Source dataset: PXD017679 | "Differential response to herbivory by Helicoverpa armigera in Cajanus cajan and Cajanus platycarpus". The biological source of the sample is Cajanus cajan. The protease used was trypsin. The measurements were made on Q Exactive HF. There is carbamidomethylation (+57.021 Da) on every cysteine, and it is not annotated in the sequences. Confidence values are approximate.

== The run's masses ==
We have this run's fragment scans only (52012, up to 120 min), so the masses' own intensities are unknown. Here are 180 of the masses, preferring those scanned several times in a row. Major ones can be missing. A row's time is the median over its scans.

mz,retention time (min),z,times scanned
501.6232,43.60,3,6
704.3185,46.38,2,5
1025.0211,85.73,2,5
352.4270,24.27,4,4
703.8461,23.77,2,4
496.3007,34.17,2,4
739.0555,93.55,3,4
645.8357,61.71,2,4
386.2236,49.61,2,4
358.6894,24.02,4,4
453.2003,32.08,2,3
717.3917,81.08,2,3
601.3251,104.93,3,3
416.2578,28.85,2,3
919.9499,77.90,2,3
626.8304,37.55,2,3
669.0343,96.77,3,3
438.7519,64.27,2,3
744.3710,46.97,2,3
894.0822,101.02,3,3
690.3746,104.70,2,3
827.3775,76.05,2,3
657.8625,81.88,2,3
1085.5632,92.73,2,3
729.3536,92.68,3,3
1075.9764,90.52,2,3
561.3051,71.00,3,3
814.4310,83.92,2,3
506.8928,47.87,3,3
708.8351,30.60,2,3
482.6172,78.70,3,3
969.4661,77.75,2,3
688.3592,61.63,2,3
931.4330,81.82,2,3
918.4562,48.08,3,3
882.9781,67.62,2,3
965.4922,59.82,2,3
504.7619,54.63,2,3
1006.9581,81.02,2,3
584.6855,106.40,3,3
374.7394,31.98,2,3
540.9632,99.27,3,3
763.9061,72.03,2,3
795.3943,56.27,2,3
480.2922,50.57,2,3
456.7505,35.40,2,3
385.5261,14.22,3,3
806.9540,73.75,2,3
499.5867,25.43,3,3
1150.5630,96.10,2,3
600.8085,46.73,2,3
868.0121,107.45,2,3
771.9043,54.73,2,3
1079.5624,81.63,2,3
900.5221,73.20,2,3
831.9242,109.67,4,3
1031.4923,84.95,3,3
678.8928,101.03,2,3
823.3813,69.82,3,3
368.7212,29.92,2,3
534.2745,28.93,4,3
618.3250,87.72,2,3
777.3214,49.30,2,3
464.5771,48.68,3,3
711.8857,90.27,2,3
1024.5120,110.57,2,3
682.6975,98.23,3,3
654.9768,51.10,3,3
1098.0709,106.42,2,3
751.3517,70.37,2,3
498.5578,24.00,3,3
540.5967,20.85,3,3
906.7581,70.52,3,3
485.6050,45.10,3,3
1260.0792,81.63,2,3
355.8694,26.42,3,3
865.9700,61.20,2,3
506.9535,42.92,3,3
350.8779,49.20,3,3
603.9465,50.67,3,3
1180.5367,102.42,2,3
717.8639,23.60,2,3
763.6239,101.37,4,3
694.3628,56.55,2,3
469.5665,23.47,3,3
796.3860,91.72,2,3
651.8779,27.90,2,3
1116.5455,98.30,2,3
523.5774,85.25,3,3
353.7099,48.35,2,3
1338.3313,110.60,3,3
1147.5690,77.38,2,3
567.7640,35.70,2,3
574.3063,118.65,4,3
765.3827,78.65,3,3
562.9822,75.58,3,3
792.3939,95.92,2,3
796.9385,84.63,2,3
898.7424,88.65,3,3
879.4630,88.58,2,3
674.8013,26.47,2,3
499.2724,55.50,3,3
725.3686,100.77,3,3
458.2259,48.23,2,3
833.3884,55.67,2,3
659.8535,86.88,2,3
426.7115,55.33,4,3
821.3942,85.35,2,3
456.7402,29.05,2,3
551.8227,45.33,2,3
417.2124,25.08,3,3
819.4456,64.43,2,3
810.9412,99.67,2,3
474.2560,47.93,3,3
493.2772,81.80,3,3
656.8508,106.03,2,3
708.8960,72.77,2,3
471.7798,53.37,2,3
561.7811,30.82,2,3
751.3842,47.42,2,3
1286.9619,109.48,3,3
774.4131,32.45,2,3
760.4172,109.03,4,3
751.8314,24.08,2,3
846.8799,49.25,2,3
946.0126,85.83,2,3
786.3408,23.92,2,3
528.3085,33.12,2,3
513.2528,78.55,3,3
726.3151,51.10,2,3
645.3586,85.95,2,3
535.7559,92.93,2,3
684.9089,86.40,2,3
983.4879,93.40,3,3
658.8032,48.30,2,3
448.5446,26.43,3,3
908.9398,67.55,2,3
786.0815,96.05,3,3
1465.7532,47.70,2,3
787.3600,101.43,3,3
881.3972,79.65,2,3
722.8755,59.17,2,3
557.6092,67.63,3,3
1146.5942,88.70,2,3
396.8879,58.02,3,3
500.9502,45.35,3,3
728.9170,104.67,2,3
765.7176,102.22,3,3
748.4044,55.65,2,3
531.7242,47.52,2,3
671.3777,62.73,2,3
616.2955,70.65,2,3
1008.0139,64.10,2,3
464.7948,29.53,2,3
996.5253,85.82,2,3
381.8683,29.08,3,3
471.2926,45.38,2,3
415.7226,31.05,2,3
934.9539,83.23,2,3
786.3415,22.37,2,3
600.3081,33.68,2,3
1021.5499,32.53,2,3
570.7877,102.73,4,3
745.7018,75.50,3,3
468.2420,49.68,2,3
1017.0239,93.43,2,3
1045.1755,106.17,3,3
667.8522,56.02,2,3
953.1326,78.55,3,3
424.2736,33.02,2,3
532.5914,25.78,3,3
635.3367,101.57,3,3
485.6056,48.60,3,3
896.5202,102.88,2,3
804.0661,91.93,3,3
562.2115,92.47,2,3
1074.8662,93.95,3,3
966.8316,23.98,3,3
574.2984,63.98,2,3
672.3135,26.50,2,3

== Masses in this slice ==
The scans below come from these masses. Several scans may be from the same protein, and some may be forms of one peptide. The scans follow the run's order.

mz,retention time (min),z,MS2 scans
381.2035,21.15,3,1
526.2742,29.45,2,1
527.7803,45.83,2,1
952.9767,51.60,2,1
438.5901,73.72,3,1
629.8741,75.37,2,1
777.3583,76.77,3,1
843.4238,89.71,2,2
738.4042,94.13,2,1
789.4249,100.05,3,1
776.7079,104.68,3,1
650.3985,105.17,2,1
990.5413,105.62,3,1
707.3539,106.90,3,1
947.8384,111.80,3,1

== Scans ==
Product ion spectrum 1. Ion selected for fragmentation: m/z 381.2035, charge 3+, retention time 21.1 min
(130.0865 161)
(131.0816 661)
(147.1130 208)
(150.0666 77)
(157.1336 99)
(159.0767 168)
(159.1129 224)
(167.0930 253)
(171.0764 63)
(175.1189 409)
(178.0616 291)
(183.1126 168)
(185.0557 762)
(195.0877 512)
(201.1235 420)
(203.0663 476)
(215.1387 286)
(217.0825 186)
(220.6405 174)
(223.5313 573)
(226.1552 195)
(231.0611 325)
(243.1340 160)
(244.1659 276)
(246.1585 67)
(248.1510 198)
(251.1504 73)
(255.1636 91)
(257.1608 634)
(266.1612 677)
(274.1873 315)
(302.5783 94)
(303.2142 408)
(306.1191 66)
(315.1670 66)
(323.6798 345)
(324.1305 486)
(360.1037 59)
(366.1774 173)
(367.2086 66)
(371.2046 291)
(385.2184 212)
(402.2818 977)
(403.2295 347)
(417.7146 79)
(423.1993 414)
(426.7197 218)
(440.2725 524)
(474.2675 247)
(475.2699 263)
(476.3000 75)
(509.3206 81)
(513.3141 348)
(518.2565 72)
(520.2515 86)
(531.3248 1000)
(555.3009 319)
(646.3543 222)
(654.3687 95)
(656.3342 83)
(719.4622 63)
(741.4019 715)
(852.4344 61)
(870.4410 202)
Interpretation: SALESVDHKR 99%
Peak assignments: 741.40 y6 | 131.08 a2 | 440.27 y3 | 175.12 y1 | 303.21 y2 | 555.30 y4 | 371.20 y6(2+) | 244.17 a3 | 426.72 y7-18(2+) | 870.44 y7 | 220.64 y3(2+) | 159.08 b2 | 654.37 y5 | 852.43 y7-18

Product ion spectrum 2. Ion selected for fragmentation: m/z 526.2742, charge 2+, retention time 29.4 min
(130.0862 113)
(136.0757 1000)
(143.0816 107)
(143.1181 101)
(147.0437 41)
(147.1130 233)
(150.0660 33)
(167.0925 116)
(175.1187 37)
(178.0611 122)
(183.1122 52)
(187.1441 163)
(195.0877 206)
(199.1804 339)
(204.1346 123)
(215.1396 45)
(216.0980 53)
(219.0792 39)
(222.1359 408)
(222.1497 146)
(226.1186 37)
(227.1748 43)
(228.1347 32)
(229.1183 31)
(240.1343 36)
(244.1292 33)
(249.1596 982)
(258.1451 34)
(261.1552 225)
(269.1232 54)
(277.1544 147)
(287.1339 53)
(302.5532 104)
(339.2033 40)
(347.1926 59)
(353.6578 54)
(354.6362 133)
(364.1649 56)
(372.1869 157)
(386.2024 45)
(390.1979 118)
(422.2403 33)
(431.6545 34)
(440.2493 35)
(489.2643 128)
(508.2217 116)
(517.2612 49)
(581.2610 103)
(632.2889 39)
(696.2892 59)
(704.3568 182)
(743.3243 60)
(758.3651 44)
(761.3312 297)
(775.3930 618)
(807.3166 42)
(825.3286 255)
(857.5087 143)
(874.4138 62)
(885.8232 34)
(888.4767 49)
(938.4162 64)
Interpretation: YIASQVENK 99%
Peak assignments: 136.08 imm. Y | 249.16 a2 | 775.39 y7 | 147.11 y1 | 261.16 y2 | 704.36 y6 | 372.19 y3-18 | 277.15 b2 | 489.26 y4 | 390.20 y3 | 130.09 y1-17 | 269.12 int ASQ-18 | 287.13 int ASQ | 216.10 int SQ | 888.48 y8 | 386.20 int ASQV | 758.37 y7-17 | 244.13 y2-17 | 228.13 int QV | 229.12 int VE

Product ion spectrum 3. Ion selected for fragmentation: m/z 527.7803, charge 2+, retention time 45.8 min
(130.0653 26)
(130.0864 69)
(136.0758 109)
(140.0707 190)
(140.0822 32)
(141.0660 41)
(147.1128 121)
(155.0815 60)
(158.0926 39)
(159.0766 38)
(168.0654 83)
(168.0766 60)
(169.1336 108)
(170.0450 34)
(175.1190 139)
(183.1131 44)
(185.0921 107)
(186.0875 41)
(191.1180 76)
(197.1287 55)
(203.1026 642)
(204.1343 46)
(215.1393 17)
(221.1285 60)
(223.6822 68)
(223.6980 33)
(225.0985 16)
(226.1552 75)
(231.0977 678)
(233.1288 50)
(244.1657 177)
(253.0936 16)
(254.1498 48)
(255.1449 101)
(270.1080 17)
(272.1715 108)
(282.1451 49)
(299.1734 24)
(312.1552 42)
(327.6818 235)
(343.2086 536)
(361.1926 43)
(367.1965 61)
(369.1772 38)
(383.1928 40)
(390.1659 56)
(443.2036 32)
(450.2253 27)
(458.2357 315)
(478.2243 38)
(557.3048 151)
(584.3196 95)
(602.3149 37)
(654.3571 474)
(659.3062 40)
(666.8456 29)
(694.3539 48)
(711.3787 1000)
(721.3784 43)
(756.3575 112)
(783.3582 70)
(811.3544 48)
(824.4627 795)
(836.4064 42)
Interpretation: TELGPVDAPR 99%
Peak assignments: 711.38 y7 | 824.46 y8 | 231.10 b2 | 203.10 a2 | 343.21 y3 | 654.36 y6 | 458.24 y4 | 327.68 y6(2+) | 557.30 y5 | 175.12 y1 | 169.13 int PV-28 | 272.17 y2 | 255.14 y2-17 | 155.08 int GP | 197.13 int PV | 254.15 int GPV | 312.16 int PVD | 383.19 b4-18 | 158.09 y1-17 | 369.18 int GPVD
Likely interfering peptide: QGIPYEYGK, charge 2, m/z 527.76; its peaks: 147.11 y1 | 186.09 b2 | 204.13 y2 | 299.17 b3 | 367.20 y3 | 659.31 y5 | 756.36 y6

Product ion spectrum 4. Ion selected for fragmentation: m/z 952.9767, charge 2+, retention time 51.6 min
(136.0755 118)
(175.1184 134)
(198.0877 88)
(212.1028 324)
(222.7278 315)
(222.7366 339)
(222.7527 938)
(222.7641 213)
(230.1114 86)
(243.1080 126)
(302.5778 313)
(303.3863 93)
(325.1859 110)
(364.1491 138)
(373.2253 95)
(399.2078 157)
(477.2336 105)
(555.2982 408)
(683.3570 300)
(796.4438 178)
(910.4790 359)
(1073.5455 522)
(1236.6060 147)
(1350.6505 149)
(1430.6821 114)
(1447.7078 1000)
Interpretation: LTQNPNYYNLQGVSHR picked at isotope +1 99%
Peak assignments: 1447.71 y12 | 1073.55 y9 | 555.30 y5 | 910.48 y8 | 212.10 int NP | 683.36 y6 | 796.44 y7 | 399.21 y3 | 1350.65 y11 | 1236.61 y10 | 175.12 y1 | 243.11 int QN | 136.08 imm. Y | 1430.68 y12-17 | 325.19 b3-18 | 230.11 int TQ

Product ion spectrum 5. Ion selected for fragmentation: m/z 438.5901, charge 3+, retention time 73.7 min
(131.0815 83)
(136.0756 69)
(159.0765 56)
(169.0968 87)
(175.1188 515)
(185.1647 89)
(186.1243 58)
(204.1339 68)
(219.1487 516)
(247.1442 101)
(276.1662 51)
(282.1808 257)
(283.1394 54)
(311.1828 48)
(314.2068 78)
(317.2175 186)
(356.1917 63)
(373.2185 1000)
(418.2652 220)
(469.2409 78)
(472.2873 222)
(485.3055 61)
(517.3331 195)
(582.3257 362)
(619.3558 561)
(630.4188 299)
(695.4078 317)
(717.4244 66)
Interpretation: N(+0.98)GKPALIFVPTR 95%
Peak assignments: 373.22 y3 | 619.36 y5 | 219.15 int FV-28 | 175.12 y1 | 582.33 b6 | 695.41 b7 | 282.18 int PAL | 472.29 y4 | 247.14 int FV | 169.10 int PA | 469.24 b5 | 356.19 y3-17 | 186.12 int GK | 283.14 b3-18 | 276.17 y2

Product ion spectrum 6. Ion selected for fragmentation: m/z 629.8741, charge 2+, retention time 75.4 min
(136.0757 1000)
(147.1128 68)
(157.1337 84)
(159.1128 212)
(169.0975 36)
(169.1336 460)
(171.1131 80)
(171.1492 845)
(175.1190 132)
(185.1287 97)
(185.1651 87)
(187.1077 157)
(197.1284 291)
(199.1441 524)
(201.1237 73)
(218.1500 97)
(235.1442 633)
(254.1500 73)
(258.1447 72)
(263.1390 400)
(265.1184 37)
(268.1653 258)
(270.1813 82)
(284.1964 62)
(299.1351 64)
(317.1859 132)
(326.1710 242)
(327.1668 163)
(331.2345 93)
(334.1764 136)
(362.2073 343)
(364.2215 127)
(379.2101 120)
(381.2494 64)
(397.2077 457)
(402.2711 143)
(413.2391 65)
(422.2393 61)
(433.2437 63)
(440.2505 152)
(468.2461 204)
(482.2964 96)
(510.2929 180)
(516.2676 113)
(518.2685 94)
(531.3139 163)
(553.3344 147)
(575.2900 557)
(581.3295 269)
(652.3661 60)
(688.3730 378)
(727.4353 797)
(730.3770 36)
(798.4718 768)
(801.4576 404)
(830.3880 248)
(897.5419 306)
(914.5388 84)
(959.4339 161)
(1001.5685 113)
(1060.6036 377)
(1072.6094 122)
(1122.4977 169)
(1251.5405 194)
Interpretation: VVYVAPVEALAK 99%
Peak assignments: 136.08 imm. Y | 171.15 a2 | 727.44 y7 | 798.47 y8 | 199.14 b2 | 397.21 int APVE | 1060.60 y10 | 362.21 b3 | 897.54 y9 | 581.33 int PVEALA | 268.17 int VAP | 326.17 int PVE | 510.29 int PVEAL | 531.31 y5 | 402.27 y4 | 334.18 int YVA | 364.22 y7(2+) | 218.15 y2 | 331.23 y3 | 201.12 y2-17 | 147.11 y1 | 413.24 int VEAL | 433.24 int VYVA
Likely interfering peptide: GVPVALVEYEGEQHGFR, charge 3, m/z 629.65; its peaks: 175.12 y1 | 254.15 b3 | 379.21 y3 | 516.27 y4 | 830.39 y7 | 959.43 y8 | 1122.50 y9 | 1251.54 y10

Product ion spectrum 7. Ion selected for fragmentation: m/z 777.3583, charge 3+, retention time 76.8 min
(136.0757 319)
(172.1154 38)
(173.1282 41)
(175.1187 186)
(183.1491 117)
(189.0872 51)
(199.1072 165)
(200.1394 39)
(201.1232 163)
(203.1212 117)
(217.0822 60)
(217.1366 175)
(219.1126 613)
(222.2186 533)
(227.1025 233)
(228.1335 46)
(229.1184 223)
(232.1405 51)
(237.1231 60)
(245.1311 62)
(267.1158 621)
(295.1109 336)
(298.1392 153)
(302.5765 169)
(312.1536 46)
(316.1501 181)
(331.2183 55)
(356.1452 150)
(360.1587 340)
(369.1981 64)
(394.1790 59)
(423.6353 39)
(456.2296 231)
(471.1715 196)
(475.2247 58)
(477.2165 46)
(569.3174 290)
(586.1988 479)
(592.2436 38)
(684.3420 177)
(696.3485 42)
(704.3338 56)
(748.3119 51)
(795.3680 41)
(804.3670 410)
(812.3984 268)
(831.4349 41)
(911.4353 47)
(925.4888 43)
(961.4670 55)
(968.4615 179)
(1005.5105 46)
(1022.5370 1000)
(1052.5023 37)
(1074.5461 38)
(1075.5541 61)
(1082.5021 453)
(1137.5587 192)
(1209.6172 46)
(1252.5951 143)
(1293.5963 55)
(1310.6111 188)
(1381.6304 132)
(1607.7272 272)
Interpretation: YMVESIPEEDDPIQDISHGR 99%
Peak assignments: 1022.54 y9 | 267.12 a2 | 586.20 int PEEDD | 804.37 y14(2+) | 360.16 int MVE | 295.11 b2 | 136.08 imm. Y | 569.32 y5 | 1607.73 y14 | 812.40 y7 | 227.10 int PE | 456.23 y4 | 229.12 int VE | 471.17 int PEED | 1137.56 y10 | 175.12 y1 | 316.15 int VES | 684.34 y6 | 199.11 int PE-28 | 201.12 int SI | 298.14 int VES-18 | 356.15 int PEE | 1252.60 y11 | 1381.63 y12 | 369.20 y3 | 217.08 int ES | 394.18 b3 | 189.09 int ES-28 | 232.14 y2 | 1005.51 y9-17 | 925.49 y8 | 173.13 int SI-28 | 795.37 y7-17 | 592.24 b5-18

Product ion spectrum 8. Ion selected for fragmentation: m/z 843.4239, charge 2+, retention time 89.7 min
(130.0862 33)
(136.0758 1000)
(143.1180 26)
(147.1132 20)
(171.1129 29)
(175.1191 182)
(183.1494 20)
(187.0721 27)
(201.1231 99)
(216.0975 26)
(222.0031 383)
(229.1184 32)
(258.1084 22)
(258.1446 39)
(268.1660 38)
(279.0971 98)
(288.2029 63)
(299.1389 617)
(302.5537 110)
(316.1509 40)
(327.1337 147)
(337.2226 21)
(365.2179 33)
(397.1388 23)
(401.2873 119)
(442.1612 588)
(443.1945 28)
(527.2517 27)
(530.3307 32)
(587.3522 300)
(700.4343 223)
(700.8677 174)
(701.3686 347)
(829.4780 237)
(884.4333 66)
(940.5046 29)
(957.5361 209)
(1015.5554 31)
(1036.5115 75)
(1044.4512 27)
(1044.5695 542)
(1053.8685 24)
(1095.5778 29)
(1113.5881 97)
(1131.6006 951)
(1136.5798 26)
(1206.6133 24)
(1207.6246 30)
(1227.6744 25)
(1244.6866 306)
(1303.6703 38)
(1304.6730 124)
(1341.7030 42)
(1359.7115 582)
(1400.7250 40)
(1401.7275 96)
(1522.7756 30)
Interpretation: YYDLSSQEIGELIR 99%
Peak assignments: 136.08 imm. Y | 1131.60 y10 | 299.14 a2 | 442.16 b3 | 1359.71 y12 | 1044.57 y9 | 1244.69 y11 | 587.35 y5 | 829.48 y7 | 700.43 y6 | 957.54 y8 | 175.12 y1 | 327.13 b2 | 401.29 y3 | 201.12 int LS | 279.10 int YD | 1113.59 y10-18 | 288.20 y2 | 1341.70 y12-18 | 316.15 int DLS | 229.12 int DL | 530.33 y4 | 1522.78 y13 | 940.50 y8-17 | 171.11 int IG | 187.07 int GE | 143.12 int IG-28 | 216.10 int SQ | 258.11 int QE

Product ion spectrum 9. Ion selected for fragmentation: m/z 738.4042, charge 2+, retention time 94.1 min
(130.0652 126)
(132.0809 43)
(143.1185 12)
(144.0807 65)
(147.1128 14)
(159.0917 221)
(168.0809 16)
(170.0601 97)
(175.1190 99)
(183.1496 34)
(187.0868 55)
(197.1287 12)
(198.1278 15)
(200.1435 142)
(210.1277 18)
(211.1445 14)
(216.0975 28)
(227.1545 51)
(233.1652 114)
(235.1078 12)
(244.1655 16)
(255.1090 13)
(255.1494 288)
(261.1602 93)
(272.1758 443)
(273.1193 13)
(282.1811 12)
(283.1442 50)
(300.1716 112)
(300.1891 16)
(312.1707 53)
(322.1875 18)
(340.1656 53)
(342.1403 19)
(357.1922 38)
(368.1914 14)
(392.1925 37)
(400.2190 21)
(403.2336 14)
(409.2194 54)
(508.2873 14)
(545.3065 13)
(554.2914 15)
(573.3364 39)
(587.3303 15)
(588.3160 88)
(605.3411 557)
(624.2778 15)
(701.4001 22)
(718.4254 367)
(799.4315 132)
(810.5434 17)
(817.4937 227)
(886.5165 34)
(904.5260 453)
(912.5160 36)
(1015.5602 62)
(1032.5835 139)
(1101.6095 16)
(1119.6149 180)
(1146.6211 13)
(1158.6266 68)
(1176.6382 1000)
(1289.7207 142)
Interpretation: WLGSQSVLPVSFR 99%
Peak assignments: 1176.64 y11 | 605.34 y5 | 904.53 y8 | 272.18 a2 | 718.43 y6 | 817.49 y7 | 159.09 imm. W | 1119.61 y10 | 1289.72 y12 | 1032.58 y9 | 300.17 b2 | 175.12 y1 | 588.32 y5-17 | 1158.63 y11-18 | 1015.56 y9-17 | 409.22 y3 | 357.19 b3 | 392.19 y3-17 | 183.15 int LP-28 | 886.52 y8-18 | 216.10 int SQ | 701.40 y6-17 | 322.19 y2 | 1101.61 y10-18 | 587.33 y5-18 | 211.14 int LP | 508.29 y4 | 273.12 int GSQ | 255.11 int GSQ-18 | 197.13 int PV | 235.11 int SF

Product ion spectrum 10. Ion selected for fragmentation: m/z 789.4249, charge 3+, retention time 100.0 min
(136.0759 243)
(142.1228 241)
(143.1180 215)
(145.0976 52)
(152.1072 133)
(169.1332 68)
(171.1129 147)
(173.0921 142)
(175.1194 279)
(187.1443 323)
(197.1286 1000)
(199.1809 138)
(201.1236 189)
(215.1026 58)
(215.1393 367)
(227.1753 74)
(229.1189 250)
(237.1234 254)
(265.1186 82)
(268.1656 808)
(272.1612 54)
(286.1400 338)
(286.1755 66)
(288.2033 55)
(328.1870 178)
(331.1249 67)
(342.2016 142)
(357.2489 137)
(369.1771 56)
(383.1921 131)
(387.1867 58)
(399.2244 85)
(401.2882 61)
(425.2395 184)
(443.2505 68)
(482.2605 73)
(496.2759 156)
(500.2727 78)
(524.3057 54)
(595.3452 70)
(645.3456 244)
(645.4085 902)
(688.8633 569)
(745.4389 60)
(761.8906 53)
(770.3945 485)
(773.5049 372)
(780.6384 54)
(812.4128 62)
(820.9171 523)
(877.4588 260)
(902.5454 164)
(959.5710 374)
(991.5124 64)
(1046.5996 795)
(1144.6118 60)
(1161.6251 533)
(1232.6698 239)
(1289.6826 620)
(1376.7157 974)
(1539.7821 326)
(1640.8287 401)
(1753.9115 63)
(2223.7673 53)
Interpretation: LTAVDLITYSGADSGEKPFLLR 99%
Peak assignments: 197.13 b2-18 | 1376.72 y13 | 645.41 y5 | 268.17 b3-18 | 1046.60 y9 | 1289.68 y12 | 688.86 y13(2+) | 1161.63 y10 | 820.92 y15(2+) | 770.39 y14(2+) | 1640.83 y15 | 959.57 y8 | 773.50 y6 | 215.14 b2 | 286.14 int AVD | 1539.78 y14 | 187.14 a2 | 175.12 y1 | 877.46 y16(2+) | 237.12 int TY-28 | 229.12 int DL | 645.35 y12(2+) | 136.08 imm. Y | 1232.67 y11 | 143.12 int AV-28 | 201.12 int DL-28 | 328.19 int VDL | 902.55 y7 | 171.11 int AV | 173.09 int TA | 342.20 int DLI | 199.18 int LI-28 | 399.22 int AVDL | 265.12 int TY | 500.27 b5 | 227.18 int LI | 482.26 b5-18 | 595.35 b6-18 | 443.25 int DLIT | 331.12 int SGAD | 286.18 b3 | 991.51 y18(2+) | 1753.91 y16 | 401.29 y3 | 387.19 int TAVD | 215.10 int VD | 288.20 y2 | 272.16 int TAV | 145.10 int TA-28

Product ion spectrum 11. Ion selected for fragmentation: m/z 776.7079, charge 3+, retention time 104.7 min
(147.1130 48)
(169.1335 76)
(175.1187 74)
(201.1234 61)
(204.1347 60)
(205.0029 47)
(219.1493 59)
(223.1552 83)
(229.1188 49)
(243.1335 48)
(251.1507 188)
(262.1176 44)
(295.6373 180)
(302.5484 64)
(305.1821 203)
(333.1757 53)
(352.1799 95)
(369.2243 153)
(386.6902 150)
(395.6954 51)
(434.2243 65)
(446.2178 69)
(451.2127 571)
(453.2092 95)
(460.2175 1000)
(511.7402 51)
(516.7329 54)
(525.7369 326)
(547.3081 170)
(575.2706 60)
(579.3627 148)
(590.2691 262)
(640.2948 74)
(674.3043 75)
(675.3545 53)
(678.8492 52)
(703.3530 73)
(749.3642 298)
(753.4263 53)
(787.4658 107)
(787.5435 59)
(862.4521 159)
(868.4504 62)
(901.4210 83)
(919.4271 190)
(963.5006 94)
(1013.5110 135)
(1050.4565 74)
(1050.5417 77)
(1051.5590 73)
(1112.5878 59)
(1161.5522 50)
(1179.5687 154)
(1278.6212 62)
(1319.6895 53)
Interpretation: HLSDHLSEMVESTLSDLEASK 99%
Peak assignments: 460.22 b8(2+) | 451.21 b8-18(2+) | 525.74 b9(2+) | 749.36 y7 | 590.27 b5 | 305.18 y3 | 919.43 b8 | 251.15 b2 | 295.64 b5(2+) | 547.31 y5 | 862.45 y8 | 1179.57 y11 | 386.69 b7-18(2+) | 453.21 b4 | 352.18 b6(2+) | 963.50 y9 | 901.42 b8-18 | 223.16 a2 | 674.30 b12-18(2+) | 703.35 b6 | 434.22 y4 | 201.12 int LS | 575.27 b10(2+) | 516.73 b9-18(2+) | 675.35 a6 | 395.70 b7(2+) | 229.12 int VE | 147.11 y1 | 243.13 int LE

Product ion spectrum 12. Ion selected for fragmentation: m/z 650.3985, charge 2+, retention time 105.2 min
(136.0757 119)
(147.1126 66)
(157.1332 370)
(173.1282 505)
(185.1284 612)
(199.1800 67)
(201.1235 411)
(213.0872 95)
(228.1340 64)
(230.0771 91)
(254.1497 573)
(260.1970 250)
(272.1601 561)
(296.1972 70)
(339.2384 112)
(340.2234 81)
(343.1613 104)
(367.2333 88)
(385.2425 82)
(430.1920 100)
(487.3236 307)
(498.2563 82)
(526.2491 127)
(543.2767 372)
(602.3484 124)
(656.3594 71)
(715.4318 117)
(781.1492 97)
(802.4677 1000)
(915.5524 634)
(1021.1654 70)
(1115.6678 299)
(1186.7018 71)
Interpretation: LASLISLDNILK 99%
Peak assignments: 802.47 y7 | 915.55 y8 | 185.13 b2 | 254.15 b3-18 | 272.16 b3 | 173.13 int SL-28 | 201.12 int SL | 157.13 a2 | 487.32 y4 | 1115.67 y10 | 260.20 y2 | 602.35 y5 | 715.43 y6 | 343.16 int LDN | 430.19 int SLDN | 230.08 int DN | 367.23 b4-18 | 385.24 b4 | 1186.70 y11 | 147.11 y1 | 228.13 int NI

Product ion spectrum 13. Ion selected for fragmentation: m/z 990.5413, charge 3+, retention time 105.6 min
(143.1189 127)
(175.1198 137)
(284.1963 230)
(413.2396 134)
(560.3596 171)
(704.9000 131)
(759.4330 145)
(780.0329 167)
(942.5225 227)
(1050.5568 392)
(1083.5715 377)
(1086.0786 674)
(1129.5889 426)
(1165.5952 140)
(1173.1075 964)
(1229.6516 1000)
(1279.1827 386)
Interpretation: GLLEVLSSASEYAQIPIRPGEEEVVRK 90%
Peak assignments: 1229.65 y22(2+) | 1173.11 y21(2+) | 1086.08 y19(2+) | 1129.59 y20(2+) | 1050.56 y18(2+) | 1279.18 y23(2+) | 284.20 b3 | 942.52 y16(2+) | 759.43 y6 | 413.24 b4 | 704.90 y12(2+) | 143.12 a2

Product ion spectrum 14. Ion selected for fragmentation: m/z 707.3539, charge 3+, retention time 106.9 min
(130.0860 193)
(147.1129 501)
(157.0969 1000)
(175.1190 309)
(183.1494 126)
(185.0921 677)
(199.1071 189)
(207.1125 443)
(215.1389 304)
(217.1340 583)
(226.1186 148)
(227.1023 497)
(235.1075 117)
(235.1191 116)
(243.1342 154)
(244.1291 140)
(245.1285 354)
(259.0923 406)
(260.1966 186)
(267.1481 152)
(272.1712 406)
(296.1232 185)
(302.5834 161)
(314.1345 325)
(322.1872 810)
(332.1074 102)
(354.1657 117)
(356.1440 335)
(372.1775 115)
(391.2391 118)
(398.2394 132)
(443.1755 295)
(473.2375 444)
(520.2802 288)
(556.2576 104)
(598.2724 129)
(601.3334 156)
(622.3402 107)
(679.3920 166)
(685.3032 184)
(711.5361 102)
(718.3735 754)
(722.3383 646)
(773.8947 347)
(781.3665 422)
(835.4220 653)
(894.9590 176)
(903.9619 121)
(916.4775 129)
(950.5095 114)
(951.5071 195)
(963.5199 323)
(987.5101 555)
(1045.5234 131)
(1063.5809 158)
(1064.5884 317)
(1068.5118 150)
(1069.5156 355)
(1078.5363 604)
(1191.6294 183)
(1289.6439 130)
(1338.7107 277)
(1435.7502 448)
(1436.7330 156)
Interpretation: SPEELEPFLDKISDEMLK 99%
Peak assignments: 157.10 a2 | 718.37 y12(2+) | 185.09 b2 | 835.42 y7 | 722.34 y6 | 1078.54 y9 | 217.13 int PF-28 | 147.11 y1 | 227.10 int PE | 1435.75 y12 | 473.24 int PFLD | 259.09 int EE | 245.13 int PF | 773.89 y13-18(2+) | 356.14 int PEE | 314.13 b3 | 963.52 y8 | 215.14 int EL-28 | 443.18 b4 | 520.28 y4 | 130.09 y1-17 | 199.11 int PE-28 | 260.20 y2 | 296.12 b3-18 | 685.30 b6 | 1191.63 y10 | 894.96 y15-18(2+) | 601.33 int PFLDK | 243.13 int EL | 244.13 int DK | 598.27 int PEELE | 903.96 y15(2+) | 391.24 y3 | 354.17 int EEL-18 | 372.18 int EEL | 556.26 b5 | 332.11 int SDE
Likely interfering peptide: HPALFIVDGVSSICALDFR, charge 3, m/z 706.37; its peaks: 175.12 y1 | 235.12 b2 | 322.19 y2 | 679.39 b6 | 781.37 y6 | 950.51 b9 | 1068.51 y9

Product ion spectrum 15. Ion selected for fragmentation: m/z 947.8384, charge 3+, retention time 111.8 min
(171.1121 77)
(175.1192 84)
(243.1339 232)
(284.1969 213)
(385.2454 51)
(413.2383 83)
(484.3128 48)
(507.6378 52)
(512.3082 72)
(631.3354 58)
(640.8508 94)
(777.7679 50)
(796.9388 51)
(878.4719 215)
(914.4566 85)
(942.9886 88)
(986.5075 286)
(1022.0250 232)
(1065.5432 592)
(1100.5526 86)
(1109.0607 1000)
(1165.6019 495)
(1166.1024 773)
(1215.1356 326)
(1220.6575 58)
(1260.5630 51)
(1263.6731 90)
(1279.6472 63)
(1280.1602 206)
Against scan 13, the neutral mass is about 128.11 Da lighter. Recurring here: scan 13's b3 and b4. Shifted by that mass, divided by the ion's charge: that scan's y6 to 631.34 (y5 here), y12(2+) to 640.85 (y11(2+) here), y16(2+) to 878.47 (y15(2+) here), y18(2+) to 986.51 (y17(2+) here), y19(2+) to 1022.03 (y18(2+) here).
Interpretation: GLLEVLSSASEYAQIPIRPGEEEVVR 99%
Peak assignments: 1109.06 y20(2+) | 1166.10 y21(2+) isotope | 1065.54 y19(2+) | 1165.60 y21(2+) | 1215.14 y22(2+) | 986.51 y17(2+) | 243.13 int LE | 1022.03 y18(2+) | 878.47 y15(2+) | 284.20 b3 | 640.85 y11(2+) | 1263.67 y11-17 | 942.99 y16(2+) | 1100.55 y20-17(2+) | 914.46 y8 | 175.12 y1 | 413.24 b4 | 171.11 b2 | 512.31 b5 | 1279.65 y23(2+) | 631.34 y5 | 796.94 y14(2+) | 385.25 a4 | 484.31 a5

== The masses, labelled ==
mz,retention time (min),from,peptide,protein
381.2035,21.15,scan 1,SALESVDHKR,Geminivirus Rep-interacting motor protein (A0A151RIR2)
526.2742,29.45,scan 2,YIASQVENK,RNA helicase (A0A151SW63)
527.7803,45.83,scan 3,TELGPVDAPR,RNA helicase (A0A151SW63)
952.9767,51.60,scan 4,LTQNPNYYNLQGVSHR picked at isotope +1,RNA helicase (A0A151SW63)
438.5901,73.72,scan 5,N(+0.98)GKPALIFVPTR,RNA helicase (A0A151SW63)
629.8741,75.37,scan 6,VVYVAPVEALAK,RNA helicase (A0A151SW63)
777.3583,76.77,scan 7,YMVESIPEEDDPIQDISHGR,Geminivirus Rep-interacting motor protein (A0A151RIR2)
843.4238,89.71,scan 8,YYDLSSQEIGELIR,RNA helicase (A0A151SW63)
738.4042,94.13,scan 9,WLGSQSVLPVSFR,RNA helicase (A0A151SW63)
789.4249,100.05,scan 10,LTAVDLITYSGADSGEKPFLLR,RNA helicase (A0A151SW63)
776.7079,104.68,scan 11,HLSDHLSEMVESTLSDLEASK,RNA helicase (A0A151SW63)
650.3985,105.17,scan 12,LASLISLDNILK,Geminivirus Rep-interacting motor protein (A0A151RIR2)
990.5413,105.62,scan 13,GLLEVLSSASEYAQIPIRPGEEEVVRK,RNA helicase (A0A151SW63)
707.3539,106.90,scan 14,SPEELEPFLDKISDEMLK,RNA helicase (A0A151SW63)
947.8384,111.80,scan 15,GLLEVLSSASEYAQIPIRPGEEEVVR,RNA helicase (A0A151SW63)

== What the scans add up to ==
- Scans 1, 7 and 12: 3 peptides of Geminivirus Rep-interacting motor protein (KK1_036140, A0A151RIR2). These scans cover residues 379-388, 423-434 and 487-506 of its 641 residues.
- Scans 2, 3, 4, 5, 6, 8, 9, 10, 11, 13, 14 and 15: 12 peptides of RNA helicase (KK1_014450, A0A151SW63). These scans cover residues 1159-1172, 1281-1293, 1383-1394, 1483-1491, 1563-1574, 1579-1618, 1772-1808, 1852-1878 and 2060-2069 of its 2150 residues.